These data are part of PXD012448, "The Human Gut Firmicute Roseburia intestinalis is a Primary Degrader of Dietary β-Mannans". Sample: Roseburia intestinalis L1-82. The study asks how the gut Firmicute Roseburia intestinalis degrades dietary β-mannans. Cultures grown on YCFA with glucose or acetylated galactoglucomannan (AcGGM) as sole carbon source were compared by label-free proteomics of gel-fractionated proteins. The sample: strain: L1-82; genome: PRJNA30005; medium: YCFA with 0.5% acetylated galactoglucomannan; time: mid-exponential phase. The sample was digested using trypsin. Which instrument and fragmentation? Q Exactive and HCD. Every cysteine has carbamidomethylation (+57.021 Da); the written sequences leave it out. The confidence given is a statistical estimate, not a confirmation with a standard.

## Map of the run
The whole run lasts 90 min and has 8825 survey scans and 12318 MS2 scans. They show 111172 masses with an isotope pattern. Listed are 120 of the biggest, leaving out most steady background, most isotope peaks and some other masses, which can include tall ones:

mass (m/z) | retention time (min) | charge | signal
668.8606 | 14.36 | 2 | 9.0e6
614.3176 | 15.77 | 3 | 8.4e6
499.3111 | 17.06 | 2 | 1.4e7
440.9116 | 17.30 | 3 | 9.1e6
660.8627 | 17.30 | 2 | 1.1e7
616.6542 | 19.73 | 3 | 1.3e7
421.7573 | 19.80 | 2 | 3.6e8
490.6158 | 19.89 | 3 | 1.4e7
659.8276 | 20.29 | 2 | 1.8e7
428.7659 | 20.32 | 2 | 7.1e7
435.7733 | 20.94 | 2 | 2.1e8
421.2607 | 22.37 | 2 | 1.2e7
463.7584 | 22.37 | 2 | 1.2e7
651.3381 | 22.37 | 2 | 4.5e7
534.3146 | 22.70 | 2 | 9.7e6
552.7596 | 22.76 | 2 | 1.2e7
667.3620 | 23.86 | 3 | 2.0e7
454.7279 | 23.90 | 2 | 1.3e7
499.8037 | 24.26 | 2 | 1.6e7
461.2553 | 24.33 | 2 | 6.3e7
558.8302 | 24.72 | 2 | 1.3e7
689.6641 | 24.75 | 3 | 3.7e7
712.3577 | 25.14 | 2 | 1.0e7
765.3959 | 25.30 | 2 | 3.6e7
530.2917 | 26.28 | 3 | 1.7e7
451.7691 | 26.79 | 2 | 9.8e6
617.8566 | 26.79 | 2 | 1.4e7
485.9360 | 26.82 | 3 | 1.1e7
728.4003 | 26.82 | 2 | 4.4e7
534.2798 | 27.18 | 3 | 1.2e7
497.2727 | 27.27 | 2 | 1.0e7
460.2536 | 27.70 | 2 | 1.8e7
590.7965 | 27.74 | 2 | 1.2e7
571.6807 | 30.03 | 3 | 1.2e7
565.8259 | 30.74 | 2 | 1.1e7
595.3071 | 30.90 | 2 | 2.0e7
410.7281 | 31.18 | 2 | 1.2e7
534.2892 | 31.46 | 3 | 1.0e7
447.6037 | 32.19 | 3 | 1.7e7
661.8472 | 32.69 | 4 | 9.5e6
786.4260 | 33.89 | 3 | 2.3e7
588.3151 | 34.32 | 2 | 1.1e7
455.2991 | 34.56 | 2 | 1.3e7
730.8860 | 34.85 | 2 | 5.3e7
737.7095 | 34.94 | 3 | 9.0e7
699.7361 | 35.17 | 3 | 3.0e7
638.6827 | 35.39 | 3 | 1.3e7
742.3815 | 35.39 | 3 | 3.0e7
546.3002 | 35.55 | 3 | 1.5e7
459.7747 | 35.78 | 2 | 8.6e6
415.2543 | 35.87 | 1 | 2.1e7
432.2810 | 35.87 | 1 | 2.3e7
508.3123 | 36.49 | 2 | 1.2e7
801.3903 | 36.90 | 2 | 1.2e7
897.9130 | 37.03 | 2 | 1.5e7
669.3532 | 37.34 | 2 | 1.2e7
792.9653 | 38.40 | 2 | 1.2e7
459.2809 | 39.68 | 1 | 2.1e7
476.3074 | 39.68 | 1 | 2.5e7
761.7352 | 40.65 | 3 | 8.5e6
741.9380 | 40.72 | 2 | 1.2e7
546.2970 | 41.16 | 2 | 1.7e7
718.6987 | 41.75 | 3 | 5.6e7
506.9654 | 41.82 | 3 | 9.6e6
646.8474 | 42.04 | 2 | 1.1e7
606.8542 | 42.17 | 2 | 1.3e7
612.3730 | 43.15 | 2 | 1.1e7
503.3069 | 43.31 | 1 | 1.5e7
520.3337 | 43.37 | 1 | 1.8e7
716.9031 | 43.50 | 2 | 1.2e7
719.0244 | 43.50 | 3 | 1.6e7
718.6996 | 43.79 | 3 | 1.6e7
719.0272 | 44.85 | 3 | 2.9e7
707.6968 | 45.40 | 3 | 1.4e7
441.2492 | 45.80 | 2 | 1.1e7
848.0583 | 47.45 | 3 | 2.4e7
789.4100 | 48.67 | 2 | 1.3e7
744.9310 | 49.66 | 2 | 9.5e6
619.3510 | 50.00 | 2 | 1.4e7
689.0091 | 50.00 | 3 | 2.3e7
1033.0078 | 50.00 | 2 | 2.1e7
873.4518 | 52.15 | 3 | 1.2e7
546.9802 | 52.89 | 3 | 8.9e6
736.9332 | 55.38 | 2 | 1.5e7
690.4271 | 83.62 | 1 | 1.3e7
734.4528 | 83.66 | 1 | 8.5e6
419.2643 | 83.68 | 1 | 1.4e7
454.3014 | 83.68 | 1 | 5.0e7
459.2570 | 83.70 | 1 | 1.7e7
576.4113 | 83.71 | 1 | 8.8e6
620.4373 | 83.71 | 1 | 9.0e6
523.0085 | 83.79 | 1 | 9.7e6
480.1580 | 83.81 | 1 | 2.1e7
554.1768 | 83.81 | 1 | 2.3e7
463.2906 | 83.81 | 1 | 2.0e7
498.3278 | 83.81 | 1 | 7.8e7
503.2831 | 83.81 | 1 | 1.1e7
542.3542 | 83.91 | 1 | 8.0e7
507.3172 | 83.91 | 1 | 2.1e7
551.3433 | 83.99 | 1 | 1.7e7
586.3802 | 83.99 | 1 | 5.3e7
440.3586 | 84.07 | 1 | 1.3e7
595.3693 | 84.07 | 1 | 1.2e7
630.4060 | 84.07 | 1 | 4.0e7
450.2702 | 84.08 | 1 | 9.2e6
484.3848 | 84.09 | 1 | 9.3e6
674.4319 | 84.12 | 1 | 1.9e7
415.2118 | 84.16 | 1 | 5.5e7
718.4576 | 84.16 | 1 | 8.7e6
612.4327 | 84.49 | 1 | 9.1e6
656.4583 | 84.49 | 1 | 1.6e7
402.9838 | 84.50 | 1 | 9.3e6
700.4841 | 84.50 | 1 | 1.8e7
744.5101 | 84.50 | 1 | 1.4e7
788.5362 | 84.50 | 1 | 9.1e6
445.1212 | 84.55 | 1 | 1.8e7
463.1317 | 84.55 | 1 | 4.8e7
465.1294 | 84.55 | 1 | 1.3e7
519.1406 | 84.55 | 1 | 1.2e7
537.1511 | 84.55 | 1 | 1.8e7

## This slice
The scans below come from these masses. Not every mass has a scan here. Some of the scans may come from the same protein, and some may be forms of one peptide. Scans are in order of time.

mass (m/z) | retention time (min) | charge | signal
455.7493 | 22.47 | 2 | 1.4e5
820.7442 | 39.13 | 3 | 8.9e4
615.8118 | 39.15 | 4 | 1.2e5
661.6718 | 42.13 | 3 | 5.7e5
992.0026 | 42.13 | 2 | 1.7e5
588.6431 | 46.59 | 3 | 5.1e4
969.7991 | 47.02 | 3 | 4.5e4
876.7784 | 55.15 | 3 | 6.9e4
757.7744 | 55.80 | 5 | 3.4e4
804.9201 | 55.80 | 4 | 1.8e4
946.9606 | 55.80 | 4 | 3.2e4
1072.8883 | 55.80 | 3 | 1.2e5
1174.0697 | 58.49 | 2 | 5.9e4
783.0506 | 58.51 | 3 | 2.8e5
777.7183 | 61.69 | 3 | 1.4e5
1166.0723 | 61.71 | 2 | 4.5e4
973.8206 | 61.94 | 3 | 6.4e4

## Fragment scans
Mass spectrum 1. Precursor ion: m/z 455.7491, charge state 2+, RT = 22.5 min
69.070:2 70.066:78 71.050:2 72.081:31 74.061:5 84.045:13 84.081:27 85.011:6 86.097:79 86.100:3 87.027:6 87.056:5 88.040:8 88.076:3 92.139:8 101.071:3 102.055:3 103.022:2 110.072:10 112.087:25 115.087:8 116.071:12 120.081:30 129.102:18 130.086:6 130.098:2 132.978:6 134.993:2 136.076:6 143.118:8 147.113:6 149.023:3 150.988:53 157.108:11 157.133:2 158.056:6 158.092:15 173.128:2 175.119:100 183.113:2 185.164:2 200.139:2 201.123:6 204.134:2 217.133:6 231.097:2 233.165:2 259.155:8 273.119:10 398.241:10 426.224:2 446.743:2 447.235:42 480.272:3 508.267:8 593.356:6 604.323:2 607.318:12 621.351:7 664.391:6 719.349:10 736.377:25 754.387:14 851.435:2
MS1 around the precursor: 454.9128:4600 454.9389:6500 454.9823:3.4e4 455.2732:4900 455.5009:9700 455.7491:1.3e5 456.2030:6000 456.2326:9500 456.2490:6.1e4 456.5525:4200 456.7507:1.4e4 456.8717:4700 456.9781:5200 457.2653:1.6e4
Ranking:
- RFGFLDR: 99%
Fragment annotation: 175.119: y1+ | 86.097: imm(L/I) | 447.235: parent-NH3++ | 120.081: imm(F) | 112.087: imm(R-NH3) | 736.377: b6+ | 158.092: y1-NH3+ | 754.387: y6+ | 607.318: y5+ | 157.108: y1-H2O+ | 273.119: y2-NH3+ | 719.349: b6-NH3+ | 508.267: b4+ | 88.040: imm(D) | 621.351: b5+ | 593.356: a5+ | 480.272: a4+ | 446.743: parent-H2O++ | 604.323: b5-NH3+

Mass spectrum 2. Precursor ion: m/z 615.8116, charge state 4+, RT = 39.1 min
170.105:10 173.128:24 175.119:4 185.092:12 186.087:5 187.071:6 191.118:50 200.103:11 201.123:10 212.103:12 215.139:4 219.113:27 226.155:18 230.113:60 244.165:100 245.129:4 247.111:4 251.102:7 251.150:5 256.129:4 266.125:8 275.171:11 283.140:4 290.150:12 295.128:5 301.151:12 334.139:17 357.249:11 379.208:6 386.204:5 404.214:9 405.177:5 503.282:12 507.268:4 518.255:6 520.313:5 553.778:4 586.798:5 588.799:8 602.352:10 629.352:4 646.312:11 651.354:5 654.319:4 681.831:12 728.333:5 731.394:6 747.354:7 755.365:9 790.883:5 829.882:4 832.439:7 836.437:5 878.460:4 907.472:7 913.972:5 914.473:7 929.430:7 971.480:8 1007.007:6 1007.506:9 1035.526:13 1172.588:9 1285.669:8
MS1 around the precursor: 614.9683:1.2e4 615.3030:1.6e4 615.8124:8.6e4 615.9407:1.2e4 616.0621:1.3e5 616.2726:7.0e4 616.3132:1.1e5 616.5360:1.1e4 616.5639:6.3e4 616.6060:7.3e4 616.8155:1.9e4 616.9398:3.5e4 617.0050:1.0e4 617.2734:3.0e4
Ranking:
- TGAAFADYGAHIIHGAANAMYLPK: 99%
Fragment annotation: 244.165: y2+ | 230.113: b3+ | 191.118: internal AF-CO | 219.113: internal AF | 226.155: y2-H2O+ | 334.139: internal FAD | 1035.526: y10+ | 290.150: internal AAF | 503.282: y4-NH3+ | 212.103: b3-H2O+ | 301.151: b4+ | 200.103: internal GAA | 357.249: y3+ | 1172.588: y11+ | 1007.506: y19++ M+1 | 1285.669: y12+ | 971.480: y18++ | 266.125: internal GAH | 832.439: y16++ | 914.473: y17++ M+1 | 907.472: y8+ | 1007.007: y19++ | 187.071: internal AD | 379.208: internal GAHI | 520.313: y4+ | 913.972: y17++ | 251.150: internal HI | 586.798: y11++ | 836.437: y7+ | 651.354: y5+ | 405.177: internal AFAD | 186.087: internal AN | 283.140: b4-H2O+

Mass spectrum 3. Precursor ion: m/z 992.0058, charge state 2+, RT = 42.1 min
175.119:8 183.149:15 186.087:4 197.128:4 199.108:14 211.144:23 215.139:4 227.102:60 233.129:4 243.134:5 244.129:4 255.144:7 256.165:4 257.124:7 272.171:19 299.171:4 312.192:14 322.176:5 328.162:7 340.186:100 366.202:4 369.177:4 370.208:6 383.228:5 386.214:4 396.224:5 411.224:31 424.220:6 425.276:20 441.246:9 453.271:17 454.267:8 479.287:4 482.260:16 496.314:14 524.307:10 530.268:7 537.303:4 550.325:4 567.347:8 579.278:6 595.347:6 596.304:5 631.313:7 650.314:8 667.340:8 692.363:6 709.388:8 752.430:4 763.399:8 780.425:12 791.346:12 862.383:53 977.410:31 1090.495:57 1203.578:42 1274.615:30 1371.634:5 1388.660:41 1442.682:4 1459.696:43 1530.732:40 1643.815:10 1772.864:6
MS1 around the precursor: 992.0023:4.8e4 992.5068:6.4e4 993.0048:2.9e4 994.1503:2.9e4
Ranking:
- LPEIAANAILDACTGSNPR: 99%
Fragment annotation: 340.186: b3+ | 227.102: internal PE | 1090.495: y10+ | 862.383: y8+ | 1459.696: y14+ | 1203.578: y11+ | 1388.660: y13+ | 1530.732: y15+ | 411.224: internal PEIA | 977.410: y9+ | 1274.615: y12+ | 211.144: b2+ | 425.276: a4+ | 272.171: y2+ | 453.271: b4+ | 482.260: internal PEIAA | 183.149: a2+ | 496.314: a5+ | 312.192: a3+ | 199.108: internal PE-CO | 791.346: y7+ | 780.425: b8+ | 1643.815: y16+ | 524.307: b5+ | 763.399: b8-NH3+ | 709.388: b7+ | 175.119: y1+ | 567.347: a6+ | 257.124: internal AAN | 255.144: y2-NH3+ | 631.313: y6+ | 530.268: y5+ | 328.162: internal AANA | 595.347: b6+ | 1772.864: y17+ | 692.363: b7-NH3+ | 370.208: internal IAAN | 322.176: b3-H2O+ | 596.304: internal PEIAAN | 1371.634: y13-NH3+ | 243.134: internal EI | 215.139: internal EI-CO | 386.214: y3+ | 186.087: internal AN | 256.165: internal IAA | 752.430: a8+ | 299.171: internal NAI

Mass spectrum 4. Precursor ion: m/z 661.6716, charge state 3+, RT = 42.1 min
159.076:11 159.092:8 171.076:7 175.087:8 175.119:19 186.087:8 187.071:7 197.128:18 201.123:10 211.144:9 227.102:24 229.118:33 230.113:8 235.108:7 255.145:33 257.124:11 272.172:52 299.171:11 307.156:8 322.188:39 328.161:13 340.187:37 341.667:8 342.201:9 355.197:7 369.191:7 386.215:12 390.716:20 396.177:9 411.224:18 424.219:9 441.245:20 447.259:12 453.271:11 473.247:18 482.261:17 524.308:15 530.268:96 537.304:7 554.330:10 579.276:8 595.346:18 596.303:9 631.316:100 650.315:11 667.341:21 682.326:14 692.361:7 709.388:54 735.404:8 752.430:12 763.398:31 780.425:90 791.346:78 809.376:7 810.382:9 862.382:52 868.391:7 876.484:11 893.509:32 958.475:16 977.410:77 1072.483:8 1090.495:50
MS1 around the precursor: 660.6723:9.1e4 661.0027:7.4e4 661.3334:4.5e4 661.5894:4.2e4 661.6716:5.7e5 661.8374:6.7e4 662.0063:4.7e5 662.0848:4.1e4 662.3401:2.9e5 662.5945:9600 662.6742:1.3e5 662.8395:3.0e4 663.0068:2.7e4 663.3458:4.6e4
Same neutral mass as scan 3, at another charge and at about the same time. Recurring here: that scan's y2+, y3+, y5+, y6+, y7+, y8+, y9+ and y10+.
Ranking:
- LPEIAANAILDACTGSNPR: 99%
Fragment annotation: 631.316: y6+ | 530.268: y5+ | 780.425: b8+ | 791.346: y7+ | 977.410: y9+ | 709.388: b7+ | 272.172: y2+ | 862.382: y8+ | 1090.495: y10+ | 340.187: b3+ | 229.118: internal LD | 255.145: y2-NH3+ | 893.509: b9+ | 763.398: b8-NH3+ | 227.102: internal PE | 175.119: y1+ | 473.247: y4+ | 411.224: internal PEIA | 595.346: b6+ | 482.261: internal PEIAA | 524.308: b5+ | 328.161: internal AANA | 752.430: a8+ | 386.215: y3+ | 876.484: b9-NH3+ | 453.271: b4+ | 159.076: internal TG | 299.171: internal NAI | 257.124: y5-NH3++ | 201.123: internal LD-CO | 596.303: internal PEIAAN | 342.201: internal ILD | 396.177: y7++ | 211.144: b2+ | 186.087: internal AN | 307.156: y6-H2O++ | 1072.483: y10-H2O+ | 369.191: y3-NH3+ | 692.361: b7-NH3+ | 187.071: internal DA

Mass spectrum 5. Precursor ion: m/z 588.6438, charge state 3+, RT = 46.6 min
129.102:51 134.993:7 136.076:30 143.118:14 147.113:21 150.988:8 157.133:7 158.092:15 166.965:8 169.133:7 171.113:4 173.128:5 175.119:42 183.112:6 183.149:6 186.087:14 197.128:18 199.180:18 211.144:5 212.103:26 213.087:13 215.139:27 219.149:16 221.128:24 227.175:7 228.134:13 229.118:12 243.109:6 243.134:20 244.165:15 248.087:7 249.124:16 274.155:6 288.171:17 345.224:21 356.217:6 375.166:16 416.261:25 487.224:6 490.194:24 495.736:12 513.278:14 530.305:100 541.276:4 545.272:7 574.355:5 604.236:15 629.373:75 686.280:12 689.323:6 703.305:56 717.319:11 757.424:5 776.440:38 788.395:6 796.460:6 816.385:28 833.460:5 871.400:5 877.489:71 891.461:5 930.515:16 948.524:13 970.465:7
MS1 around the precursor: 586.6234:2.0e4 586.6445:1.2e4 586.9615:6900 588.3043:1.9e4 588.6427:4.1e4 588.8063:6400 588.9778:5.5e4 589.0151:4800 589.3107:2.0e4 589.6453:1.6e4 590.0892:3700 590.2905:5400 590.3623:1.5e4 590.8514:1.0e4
Ranking:
- VPNYDNIATFVNAGIR: 99%
Fragment annotation: 530.305: y5+ | 629.373: y6+ | 877.489: y8+ | 703.305: b6+ | 175.119: y1+ | 776.440: y7+ | 136.076: imm(Y) | 816.385: b7+ | 212.103: internal PN | 416.261: y4+ | 221.128: internal TF-CO | 490.194: internal PNYD | 345.224: y3+ | 197.128: b2+ | 375.166: internal PNY | 930.515: y9-H2O+ | 249.124: internal TF | 158.092: y1-NH3+ | 604.236: internal PNYDN | 186.087: internal NA | 143.118: internal GI-CO | 513.278: y5-NH3+ | 948.524: y9+ | 228.134: internal NI | 686.280: b6-NH3+ | 717.319: internal PNYDNI | 970.465: b9-H2O+ | 169.133: a2+ | 788.395: a7+ | 243.109: internal NAG | 171.113: internal GI

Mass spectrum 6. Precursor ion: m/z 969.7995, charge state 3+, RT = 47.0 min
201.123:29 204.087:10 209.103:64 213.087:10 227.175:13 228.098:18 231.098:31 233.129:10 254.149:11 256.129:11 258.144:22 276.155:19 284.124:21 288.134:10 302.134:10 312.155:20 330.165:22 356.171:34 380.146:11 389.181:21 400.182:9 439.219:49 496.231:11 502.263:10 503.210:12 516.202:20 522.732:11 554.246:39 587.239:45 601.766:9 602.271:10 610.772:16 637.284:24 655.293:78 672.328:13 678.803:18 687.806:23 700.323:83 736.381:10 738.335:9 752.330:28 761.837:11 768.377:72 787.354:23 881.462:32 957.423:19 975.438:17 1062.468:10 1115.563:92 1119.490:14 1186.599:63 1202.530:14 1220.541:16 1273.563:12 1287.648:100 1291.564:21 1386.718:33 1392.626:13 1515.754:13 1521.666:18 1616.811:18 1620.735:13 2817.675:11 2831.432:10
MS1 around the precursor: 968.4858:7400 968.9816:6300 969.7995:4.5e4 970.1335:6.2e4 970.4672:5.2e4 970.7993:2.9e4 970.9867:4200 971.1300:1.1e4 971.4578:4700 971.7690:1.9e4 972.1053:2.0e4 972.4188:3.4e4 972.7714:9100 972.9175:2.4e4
Ranking:
- AHFCAISSTSGTATEVTAFSIITDYEK: 99%
Fragment annotation: 1287.648: y11+ | 1115.563: y9+ | 700.323: b6+ | 655.293: y5+ | 768.377: y6+ | 209.103: b2+ | 1186.599: y10+ | 439.219: y3+ | 587.239: b5+ | 554.246: y4+ | 356.171: b3+ | 1386.718: y12+ | 881.462: y7+ | 231.098: internal TE | 201.123: internal IS | 752.330: b15-H2O++ | 637.284: y5-H2O+ | 787.354: b7+ | 687.806: b14-H2O++ | 258.144: y2-H2O+ | 330.165: internal TEV | 1291.564: b13+ | 284.124: internal ATE-H2O | 516.202: b4+ | 312.155: internal TEV-H2O | 276.155: y2+ | 957.423: b9-H2O+ | 1521.666: b15+ | 1616.811: y14+ | 975.438: b9+ | 1220.541: b12+ | 610.772: b12++ | 1202.530: b12-H2O+ | 1119.490: b11+ | 1392.626: b14+ | 672.328: a6+ | 1515.754: y13+ | 1620.735: b16+ | 227.175: internal II | 1273.563: b13-H2O+ | 522.732: b10-H2O++ | 380.146: internal TDY | 1062.468: b10+ | 213.087: internal TE-H2O | 602.271: b12-H2O++ M+1 | 302.134: internal ATE | 601.766: b12-H2O++

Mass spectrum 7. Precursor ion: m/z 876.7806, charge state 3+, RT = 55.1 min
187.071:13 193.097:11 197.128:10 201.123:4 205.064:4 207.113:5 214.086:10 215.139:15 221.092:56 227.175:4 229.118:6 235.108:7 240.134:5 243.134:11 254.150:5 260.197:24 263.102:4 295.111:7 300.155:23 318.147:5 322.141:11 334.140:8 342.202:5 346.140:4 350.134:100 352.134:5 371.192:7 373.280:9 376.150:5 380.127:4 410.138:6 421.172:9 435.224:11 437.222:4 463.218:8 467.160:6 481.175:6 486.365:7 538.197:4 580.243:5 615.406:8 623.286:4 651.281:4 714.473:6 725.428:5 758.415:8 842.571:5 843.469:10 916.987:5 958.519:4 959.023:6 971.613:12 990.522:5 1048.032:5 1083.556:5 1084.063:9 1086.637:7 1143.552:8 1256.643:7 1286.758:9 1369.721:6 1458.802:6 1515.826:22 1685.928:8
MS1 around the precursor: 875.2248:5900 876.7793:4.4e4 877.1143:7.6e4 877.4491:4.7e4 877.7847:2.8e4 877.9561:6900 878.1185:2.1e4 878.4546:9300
Ranking:
- YGEIADFM(ox)GLGGDSLDEKVELLIK: 99%
Fragment annotation: 350.134: b3+ | 221.092: b2+ | 260.197: y2+ | 300.155: internal GEI | 1515.826: y14+ | 215.139: internal EI-CO | 187.071: internal GE | 971.613: y8+ | 322.141: a3+ | 243.134: internal EI | 435.224: a4+ | 193.097: a2+ | 843.469: y16++ | 1286.758: y11+ | 373.280: y3+ | 1084.063: y20++ M+1 | 1685.928: y16+ | 615.406: y5+ | 463.218: b4+ | 334.140: internal ADF | 758.415: y14++ | 486.365: y4+ | 1086.637: y9+ | 235.108: internal DF-CO | 371.192: internal GEIA | 295.111: internal FM(ox) | 714.473: y6+ | 410.138: internal DFM(ox) | 229.118: internal LD | 1458.802: y13+ | 481.175: internal ADFM(ox) | 467.160: internal DFM(ox)G | 959.023: y18-CH4SO++ M+1 | 342.202: internal VEL | 916.987: y17++ | 842.571: y7+ | 990.522: y18++ | 1083.556: y20++ | 318.147: internal M(ox)GL | 1048.032: y19++ | 352.134: internal FM(ox)G | 227.175: internal LL | 205.064: internal M(ox)G | 958.519: y18-CH4SO++ | 201.123: internal SL | 263.102: internal DF

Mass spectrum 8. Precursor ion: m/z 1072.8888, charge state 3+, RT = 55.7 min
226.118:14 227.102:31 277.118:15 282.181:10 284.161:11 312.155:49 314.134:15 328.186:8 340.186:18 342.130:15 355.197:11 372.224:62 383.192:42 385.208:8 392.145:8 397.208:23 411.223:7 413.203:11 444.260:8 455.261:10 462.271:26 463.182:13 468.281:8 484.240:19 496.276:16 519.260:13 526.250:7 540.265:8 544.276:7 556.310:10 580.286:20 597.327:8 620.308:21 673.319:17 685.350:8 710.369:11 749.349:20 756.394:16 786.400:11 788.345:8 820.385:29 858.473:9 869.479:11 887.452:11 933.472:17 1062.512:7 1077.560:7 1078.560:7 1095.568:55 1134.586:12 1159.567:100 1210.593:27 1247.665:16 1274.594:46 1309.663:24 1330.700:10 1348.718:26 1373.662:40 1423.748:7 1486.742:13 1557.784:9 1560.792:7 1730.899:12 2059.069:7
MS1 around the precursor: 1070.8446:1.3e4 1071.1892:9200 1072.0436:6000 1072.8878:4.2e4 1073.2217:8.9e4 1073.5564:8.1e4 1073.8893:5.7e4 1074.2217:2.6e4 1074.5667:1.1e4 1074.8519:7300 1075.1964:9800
Ranking:
- GIKYPIADFEITPDVAIVDPELAETM(ox)PQK: 99%
Fragment annotation: 1159.567: y10+ | 372.224: y3+ | 1095.568: y10-CH4SO+ | 312.155: internal PDV | 1274.594: y11+ | 383.192: internal PDVA | 1373.662: y12+ | 227.102: internal PE | 820.385: y7+ | 1210.593: y11-CH4SO+ | 462.271: b4+ | 1348.718: b12+ | 1309.663: y12-CH4SO+ | 397.208: internal PIAD | 620.308: y5+ | 580.286: y10++ | 749.349: y6+ | 340.186: internal PEL | 933.472: y8+ | 673.319: internal PIADFE | 756.394: y7-CH4SO+ | 496.276: internal PDVAI | 1247.665: b11+ | 314.134: internal TPD | 277.118: internal FE | 342.130: internal DPE | 226.118: internal PQ | 519.260: y4+ | 463.182: internal ADFE | 1486.742: y13+ | 1134.586: b10+ | 1730.899: b16+ | 413.203: internal TPDV | 355.197: y3-NH3+ | 1330.700: b12-H2O+ | 455.261: y4-CH4SO+ | 282.181: b3-NH3+ | 556.310: y5-CH4SO+ | 1557.784: y14+ | 858.473: b8+ | 392.145: internal DFE | 685.350: y6-CH4SO+ | 328.186: internal IVD | 540.265: internal PELAE | 444.260: b4-H2O+ | 1062.512: y9+ | 1560.792: b14+ | 411.223: internal PELA | 544.276: internal PIADF

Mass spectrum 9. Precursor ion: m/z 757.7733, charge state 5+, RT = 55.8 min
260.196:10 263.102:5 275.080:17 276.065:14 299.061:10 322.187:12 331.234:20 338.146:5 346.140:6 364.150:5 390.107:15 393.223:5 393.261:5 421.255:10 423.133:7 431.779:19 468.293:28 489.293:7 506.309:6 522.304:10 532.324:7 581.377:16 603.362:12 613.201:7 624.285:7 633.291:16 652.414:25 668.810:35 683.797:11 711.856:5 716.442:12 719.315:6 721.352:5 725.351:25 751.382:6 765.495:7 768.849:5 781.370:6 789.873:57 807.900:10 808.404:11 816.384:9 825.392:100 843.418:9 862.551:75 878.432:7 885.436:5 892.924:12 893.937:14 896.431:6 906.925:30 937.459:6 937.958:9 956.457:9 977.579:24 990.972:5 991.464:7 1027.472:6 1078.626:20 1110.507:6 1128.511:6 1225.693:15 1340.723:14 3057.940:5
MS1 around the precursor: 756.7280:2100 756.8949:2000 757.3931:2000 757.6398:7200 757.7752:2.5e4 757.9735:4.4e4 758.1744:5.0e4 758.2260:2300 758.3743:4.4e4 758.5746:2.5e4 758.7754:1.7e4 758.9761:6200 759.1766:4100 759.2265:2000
Ranking:
- LVAHTGMDAMTHAIEAYVSTANCDFTDPLALHAIK: 99%
Fragment annotation: 825.392: b8+ | 862.551: y8+ | 789.873: b15++ | 668.810: b13++ | 906.925: b17++ | 468.293: y4+ | 652.414: y6+ | 725.351: b14++ | 977.579: y9+ | 1078.626: y10+ | 331.234: y3+ | 431.779: y8++ | 275.080: internal NC | 581.377: y5+ | 633.291: b12++ | 390.107: internal NCD | 1225.693: y11+ | 1340.723: y12+ | 893.937: y16++ | 276.065: internal CD | 603.362: internal PLALHA | 322.187: internal HAI | 808.404: y14++ M+1 | 421.255: b4+ | 260.196: y2+ | 807.900: y14++ | 522.304: b5+ | 956.457: b18++ | 816.384: b16-H2O++ | 843.418: y15++ | 937.958: y17++ M+1 | 624.285: b12-H2O++ | 765.495: y7+ | 532.324: internal PLALH | 423.133: internal CDF | 489.293: y9++ | 1128.511: b11+ | 1110.507: b11-H2O+ | 896.431: b9+ | 1027.472: b10+ | 937.459: y17++ | 346.140: internal EAY-H2O | 990.972: b19-H2O++ | 393.223: internal ALHA | 393.261: a4+ | 263.102: internal DF | 885.436: y16-NH3++ | 364.150: internal EAY

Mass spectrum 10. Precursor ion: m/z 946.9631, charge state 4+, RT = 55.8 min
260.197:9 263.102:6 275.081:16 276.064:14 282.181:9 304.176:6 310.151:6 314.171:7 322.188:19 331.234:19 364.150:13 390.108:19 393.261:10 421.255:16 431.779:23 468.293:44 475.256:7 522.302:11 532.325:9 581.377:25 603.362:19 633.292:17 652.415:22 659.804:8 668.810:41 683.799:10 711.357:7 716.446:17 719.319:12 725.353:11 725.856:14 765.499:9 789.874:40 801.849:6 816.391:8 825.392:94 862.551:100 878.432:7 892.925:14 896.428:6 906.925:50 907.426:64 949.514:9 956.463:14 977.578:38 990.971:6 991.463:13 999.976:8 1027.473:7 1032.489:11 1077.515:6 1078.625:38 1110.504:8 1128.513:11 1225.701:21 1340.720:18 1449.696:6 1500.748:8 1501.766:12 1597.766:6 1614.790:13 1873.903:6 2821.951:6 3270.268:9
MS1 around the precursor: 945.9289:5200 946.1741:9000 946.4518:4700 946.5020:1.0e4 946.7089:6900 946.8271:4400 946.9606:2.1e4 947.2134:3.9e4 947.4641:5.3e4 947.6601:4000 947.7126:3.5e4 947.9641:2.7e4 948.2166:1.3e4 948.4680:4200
Same neutral mass as scan 9, in a different charge state and at about the same time. Shared peaks include that scan's y6+, y7+, y8+, y8++, y9+, y10+, y11+ and y12+.
Ranking:
- LVAHTGMDAMTHAIEAYVSTANCDFTDPLALHAIK: 99%
Fragment annotation: 862.551: y8+ | 825.392: b8+ | 907.426: b17++ M+1 | 906.925: b17++ | 468.293: y4+ | 668.810: b13++ | 789.874: b15++ | 1078.625: y10+ | 977.578: y9+ | 581.377: y5+ | 431.779: y8++ | 652.415: y6+ | 1225.701: y11+ | 603.362: internal PLALHA | 390.108: internal NCD | 331.234: y3+ | 322.188: internal HAI | 1340.720: y12+ | 633.292: b12++ | 421.255: b4+ | 275.081: internal NC | 725.856: b14++ M+1 | 956.463: b18++ | 276.064: internal CD | 1614.790: y14+ | 364.150: internal EAY | 1128.513: b11+ | 522.302: b5+ | 725.353: b14++ | 393.261: a4+ | 282.181: internal PLA | 260.197: y2+ | 532.325: internal PLALH | 765.499: y7+ | 1500.748: y13+ | 999.976: b19++ | 1110.504: b11-H2O+ | 816.391: b16-H2O++ | 659.804: b13-H2O++ | 314.171: internal AIE | 1027.473: b10+ | 1873.903: y17+ | 896.428: b9+ | 1597.766: y14-NH3+ | 990.971: b19-H2O++ | 1449.696: b14+ | 310.151: internal AHT | 263.102: internal DF

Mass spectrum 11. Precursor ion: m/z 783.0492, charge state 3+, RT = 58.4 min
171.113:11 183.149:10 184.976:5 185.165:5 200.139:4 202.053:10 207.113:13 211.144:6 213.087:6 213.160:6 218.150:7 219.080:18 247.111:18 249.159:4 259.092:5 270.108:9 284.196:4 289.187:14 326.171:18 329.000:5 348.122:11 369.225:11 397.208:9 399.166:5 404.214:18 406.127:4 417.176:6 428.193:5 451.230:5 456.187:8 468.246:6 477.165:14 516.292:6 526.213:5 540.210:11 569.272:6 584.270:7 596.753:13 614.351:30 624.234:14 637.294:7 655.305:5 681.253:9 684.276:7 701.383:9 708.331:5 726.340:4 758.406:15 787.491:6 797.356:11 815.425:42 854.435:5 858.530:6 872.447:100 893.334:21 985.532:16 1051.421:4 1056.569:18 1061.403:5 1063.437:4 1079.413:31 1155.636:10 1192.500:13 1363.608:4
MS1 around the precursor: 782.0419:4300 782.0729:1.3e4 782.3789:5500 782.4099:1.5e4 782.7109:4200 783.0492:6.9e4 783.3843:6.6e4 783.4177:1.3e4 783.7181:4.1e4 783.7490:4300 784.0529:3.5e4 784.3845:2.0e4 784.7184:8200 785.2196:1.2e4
Ranking:
- AM(ox)EEFGPDWIVAIGGGSPIDAAK: 99%
Fragment annotation: 872.447: y10+ | 815.425: y9+ | 1079.413: b9+ | 614.351: y6+ | 893.334: b8+ | 326.171: internal PID | 1056.569: y12+ | 404.214: y4+ | 219.080: b2+ | 985.532: y11+ | 758.406: y8+ | 289.187: y3+ | 477.165: b4+ | 624.234: b5+ | 1192.500: b10+ | 171.113: internal VA | 348.122: b3+ | 1155.636: y13+ | 183.149: internal PI-CO | 701.383: y7+ | 270.108: internal GPD | 681.253: b6+ | 397.208: internal PIDA | 456.187: internal GPDW | 218.150: y2+ | 211.144: internal PI | 213.087: internal PD | 213.160: internal IV | 468.246: internal PIDAA | 417.176: internal FGPD | 1061.403: b9-H2O+ | 259.092: internal EE | 399.166: internal PDW | 854.435: y10-H2O+ | 185.165: internal IV-CO | 284.196: internal IVA | 1051.421: a9+ | 406.127: internal M(ox)EE | 200.139: y2-H2O+

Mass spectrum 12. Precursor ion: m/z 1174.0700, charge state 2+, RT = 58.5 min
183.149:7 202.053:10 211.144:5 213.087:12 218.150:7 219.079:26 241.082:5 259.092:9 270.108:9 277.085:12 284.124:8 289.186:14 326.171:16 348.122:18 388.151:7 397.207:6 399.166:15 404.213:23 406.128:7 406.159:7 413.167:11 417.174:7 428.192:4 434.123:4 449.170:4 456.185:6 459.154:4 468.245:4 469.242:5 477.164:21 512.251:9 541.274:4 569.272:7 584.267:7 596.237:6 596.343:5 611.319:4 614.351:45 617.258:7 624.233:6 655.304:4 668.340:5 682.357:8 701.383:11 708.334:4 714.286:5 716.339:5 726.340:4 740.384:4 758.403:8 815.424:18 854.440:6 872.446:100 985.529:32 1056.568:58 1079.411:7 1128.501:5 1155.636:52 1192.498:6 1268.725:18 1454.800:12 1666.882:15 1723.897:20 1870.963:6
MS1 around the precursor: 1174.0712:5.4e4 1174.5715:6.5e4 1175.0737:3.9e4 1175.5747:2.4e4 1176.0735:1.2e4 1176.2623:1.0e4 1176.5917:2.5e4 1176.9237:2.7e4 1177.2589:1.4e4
Same neutral mass as scan 11, in a different charge state and at about the same time. The peaks in common include that scan's y6+, y7+, y8+, y9+, y10+, y11+, y12+ and y13+.
Ranking:
- AM(ox)EEFGPDWIVAIGGGSPIDAAK: 99%
Fragment annotation: 872.446: y10+ | 1056.568: y12+ | 1155.636: y13+ | 614.351: y6+ | 985.529: y11+ | 219.079: b2+ | 404.213: y4+ | 477.164: b4+ | 1723.897: y18+ | 1268.725: y14+ | 348.122: b3+ | 815.424: y9+ | 326.171: internal PID | 399.166: internal PDW | 1666.882: y17+ | 289.186: y3+ | 277.085: internal M(ox)E | 1454.800: y15+ | 213.087: internal PD | 413.167: b4-CH4SO+ | 701.383: y7+ | 259.092: internal EE | 270.108: internal GPD | 512.251: internal PDWI | 284.124: b3-CH4SO+ | 758.403: y8+ | 682.357: internal PDWIVA | 183.149: internal PI-CO | 406.159: internal EEF | 417.174: internal FGPD | 1079.411: b9+ | 388.151: internal EEF-H2O | 617.258: b6-CH4SO+ | 218.150: y2+ | 406.128: internal M(ox)EE | 456.185: internal GPDW | 854.440: y10-H2O+ | 624.233: b5+ | 1192.498: b10+ | 1870.963: y19+ | 397.207: internal PIDA | 596.237: a5+ | 1128.501: b10-CH4SO+ | 211.144: internal PI | 241.082: internal EE-H2O | 596.343: y6-H2O+ | 468.245: internal PIDAA | 459.154: b4-H2O+ | 449.170: a4+ | 611.319: internal PDWIV

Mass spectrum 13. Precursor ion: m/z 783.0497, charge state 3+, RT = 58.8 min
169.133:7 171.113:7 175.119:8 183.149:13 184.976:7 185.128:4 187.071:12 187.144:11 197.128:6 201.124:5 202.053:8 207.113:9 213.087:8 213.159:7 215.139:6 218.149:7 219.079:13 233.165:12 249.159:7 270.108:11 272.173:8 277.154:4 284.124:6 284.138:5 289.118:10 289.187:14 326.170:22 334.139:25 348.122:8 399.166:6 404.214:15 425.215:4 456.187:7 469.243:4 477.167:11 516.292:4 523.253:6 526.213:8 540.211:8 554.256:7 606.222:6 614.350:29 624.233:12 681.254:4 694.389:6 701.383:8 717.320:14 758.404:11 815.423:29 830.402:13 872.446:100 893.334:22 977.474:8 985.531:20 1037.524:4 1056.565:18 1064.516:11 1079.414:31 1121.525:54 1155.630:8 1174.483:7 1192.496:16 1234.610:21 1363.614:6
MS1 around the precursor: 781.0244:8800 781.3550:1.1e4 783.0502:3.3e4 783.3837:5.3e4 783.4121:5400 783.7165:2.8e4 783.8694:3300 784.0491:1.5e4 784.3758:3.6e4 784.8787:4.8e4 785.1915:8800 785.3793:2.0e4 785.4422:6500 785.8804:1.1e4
The same precursor as scan 11 and at about the same time. Recurring here: that scan's y6+, y7+, y8+, y9+, y10+, y11+, y12+ and y13+.
Ranking:
- AM(ox)EEFGPDWIVAIGGGSPIDAAK: 99%
Fragment annotation: 872.446: y10+ | 1079.414: b9+ | 614.350: y6+ | 815.423: y9+ | 334.139: internal EFG | 893.334: b8+ | 326.170: internal PID | 985.531: y11+ | 1056.565: y12+ | 1192.496: b10+ | 404.214: y4+ | 289.187: y3+ | 219.079: b2+ | 187.071: internal DA | 624.233: b5+ | 477.167: b4+ | 758.404: y8+ | 270.108: internal GPD | 348.122: b3+ | 213.087: internal PD | 701.383: y7+ | 1155.630: y13+ | 213.159: internal IV | 171.113: internal VA | 456.187: internal GPDW | 1174.483: b10-H2O+ | 218.149: y2+ | 606.222: b5-H2O+ | 284.124: b3-CH4SO+ | 399.166: internal PDW | 201.124: y2-NH3+ | 185.128: internal AI | 681.254: b6+

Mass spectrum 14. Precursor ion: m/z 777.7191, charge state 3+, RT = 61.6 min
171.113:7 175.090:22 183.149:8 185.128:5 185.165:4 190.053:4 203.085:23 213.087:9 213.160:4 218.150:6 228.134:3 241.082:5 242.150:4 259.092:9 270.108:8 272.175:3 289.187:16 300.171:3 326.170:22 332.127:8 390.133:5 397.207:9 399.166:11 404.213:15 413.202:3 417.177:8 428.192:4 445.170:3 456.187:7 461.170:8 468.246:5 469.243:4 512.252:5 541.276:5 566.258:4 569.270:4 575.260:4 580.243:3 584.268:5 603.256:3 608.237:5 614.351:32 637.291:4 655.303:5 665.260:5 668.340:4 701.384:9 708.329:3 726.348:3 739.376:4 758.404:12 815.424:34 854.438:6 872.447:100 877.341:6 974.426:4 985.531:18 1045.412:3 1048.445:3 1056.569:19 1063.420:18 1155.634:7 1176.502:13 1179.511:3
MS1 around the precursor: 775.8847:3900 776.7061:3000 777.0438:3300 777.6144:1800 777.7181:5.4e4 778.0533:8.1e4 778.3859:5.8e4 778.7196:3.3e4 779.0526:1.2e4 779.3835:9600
Against scan 12, the neutral mass is about 15.99 Da lighter. Recurring here: that scan's y6+, y7+, y8+, y9+, y10+, y11+, y12+ and y13+. Moved by the same mass: scan 12's b2+ to 203.085, b3+ to 332.127, b4+ to 461.170, b5+ to 608.237, b9+ to 1063.420.
Ranking:
- AMEEFGPDWIVAIGGGSPIDAAK: 99%
Fragment annotation: 872.447: y10+ | 815.424: y9+ | 614.351: y6+ | 203.085: b2+ | 175.090: a2+ | 326.170: internal PID | 1056.569: y12+ | 1063.420: b9+ | 985.531: y11+ | 289.187: y3+ | 404.213: y4+ | 1176.502: b10+ | 758.404: y8+ | 399.166: internal PDW | 213.087: internal PD | 259.092: internal EE | 701.384: y7+ | 397.207: internal PIDA | 270.108: internal GPD | 417.177: internal FGPD | 461.170: b4+ | 332.127: b3+ | 1155.634: y13+ | 171.113: internal VA | 456.187: internal GPDW | 877.341: b8+ | 218.150: y2+ | 854.438: y10-H2O+ | 608.237: b5+ | 241.082: internal EE-H2O | 185.128: internal AI | 512.252: internal PDWI | 665.260: b6+ | 390.133: internal MEE | 468.246: internal PIDAA | 213.160: internal IV | 185.165: internal IV-CO | 242.150: internal AIG | 228.134: internal IGG | 580.243: a5+ | 300.171: internal WI | 1045.412: b9-H2O+ | 272.175: internal WI-CO | 413.202: internal SPID

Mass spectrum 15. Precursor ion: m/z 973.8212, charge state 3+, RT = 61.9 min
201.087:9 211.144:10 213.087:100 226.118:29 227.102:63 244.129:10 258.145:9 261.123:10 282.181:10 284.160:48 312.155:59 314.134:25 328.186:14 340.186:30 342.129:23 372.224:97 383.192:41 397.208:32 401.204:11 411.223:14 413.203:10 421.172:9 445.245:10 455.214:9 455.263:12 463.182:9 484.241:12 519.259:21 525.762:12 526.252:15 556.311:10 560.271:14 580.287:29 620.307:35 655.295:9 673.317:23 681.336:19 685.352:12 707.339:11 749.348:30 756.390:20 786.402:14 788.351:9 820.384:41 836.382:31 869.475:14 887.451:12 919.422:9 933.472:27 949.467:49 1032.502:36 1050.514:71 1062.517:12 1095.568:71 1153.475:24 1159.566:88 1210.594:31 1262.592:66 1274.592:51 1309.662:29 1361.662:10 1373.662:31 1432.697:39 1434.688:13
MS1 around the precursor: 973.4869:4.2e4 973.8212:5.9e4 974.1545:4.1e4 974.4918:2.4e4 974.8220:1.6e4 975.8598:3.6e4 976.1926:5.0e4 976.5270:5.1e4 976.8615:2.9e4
Ranking:
- YPIADFEITPDVAIVDPELAETM(ox)PQK picked at isotope +1: 98%
Fragment annotation: 213.087: internal PD | 372.224: y3+ | 1159.566: y10+ | 1050.514: b9+ | 1095.568: y10-CH4SO+ | 1262.592: b11+ | 227.102: internal PE | 312.155: internal PDV | 1274.592: y11+ | 949.467: b8+ | 820.384: y7+ | 383.192: internal PDVA | 1432.697: b13+ | 1032.502: b9-H2O+ | 620.307: y5+ | 397.208: internal PIAD | 836.382: b7+ | 1210.594: y11-CH4SO+ | 1373.662: y12+ | 749.348: y6+ | 340.186: internal PEL | 226.118: internal PQ | 580.287: y10++ | 1309.662: y12-CH4SO+ | 933.472: y8+ | 314.134: internal TPD | 673.317: internal PIADFE | 342.129: internal DPE | 519.259: y4+ | 756.390: y7-CH4SO+ | 328.186: internal IVD | 411.223: internal PELA | 560.271: b5+ | 869.475: y8-CH4SO+ | 455.263: y4-CH4SO+ | 685.352: y6-CH4SO+ | 1062.517: y9+ | 707.339: b6+ | 445.245: b4+ | 556.311: y5-CH4SO+ | 261.123: b2+ | 413.203: internal TPDV | 1361.662: b12+ | 211.144: internal PI | 282.181: internal PIA | 463.182: internal ADFE | 455.214: internal DPEL | 258.145: y2-NH3+ | 201.087: internal AE

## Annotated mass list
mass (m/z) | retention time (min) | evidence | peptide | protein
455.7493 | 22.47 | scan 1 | RFGFLDR | adhE
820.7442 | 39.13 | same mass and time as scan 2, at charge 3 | TGAAFADYGAHIIHGAANAMYLPK | adhE
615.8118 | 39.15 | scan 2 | TGAAFADYGAHIIHGAANAMYLPK | adhE
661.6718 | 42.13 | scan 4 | LPEIAANAILDACTGSNPR | adhE
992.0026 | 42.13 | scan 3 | LPEIAANAILDACTGSNPR | adhE
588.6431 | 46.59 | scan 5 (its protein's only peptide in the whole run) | VPNYDNIATFVNAGIR | Arabinogalactan endo-beta-1,4-galactanase (C7GE31) (rests on one peptide)
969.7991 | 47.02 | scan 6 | AHFCAISSTSGTATEVTAFSIITDYEK | adhE
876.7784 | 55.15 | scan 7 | YGEIADFM(ox)GLGGDSLDEKVELLIK | adhE
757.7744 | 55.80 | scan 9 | LVAHTGMDAMTHAIEAYVSTANCDFTDPLALHAIK | adhE
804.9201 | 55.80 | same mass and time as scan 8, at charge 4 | GIKYPIADFEITPDVAIVDPELAETM(ox)PQK | adhE
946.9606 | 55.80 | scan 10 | LVAHTGMDAMTHAIEAYVSTANCDFTDPLALHAIK | adhE
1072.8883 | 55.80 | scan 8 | GIKYPIADFEITPDVAIVDPELAETM(ox)PQK | adhE
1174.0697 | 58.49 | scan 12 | AM(ox)EEFGPDWIVAIGGGSPIDAAK | adhE
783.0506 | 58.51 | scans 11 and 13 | AM(ox)EEFGPDWIVAIGGGSPIDAAK | adhE
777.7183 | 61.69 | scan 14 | AMEEFGPDWIVAIGGGSPIDAAK | adhE
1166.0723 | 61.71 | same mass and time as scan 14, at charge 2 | AMEEFGPDWIVAIGGGSPIDAAK | adhE
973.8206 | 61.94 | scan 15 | YPIADFEITPDVAIVDPELAETM(ox)PQK picked at isotope +1 | adhE

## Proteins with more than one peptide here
- Scans 1, 2, 3, 4, 6, 7, 8, 9, 10, 11, 12, 13, 14 and 15: 9 peptides of Alcohol dehydrogenase, iron-dependent (adhE, C7GES6). These scans cover residues 39-45, 78-100, 129-219, 265-288, 303-326 and 365-383 of its 405 residues.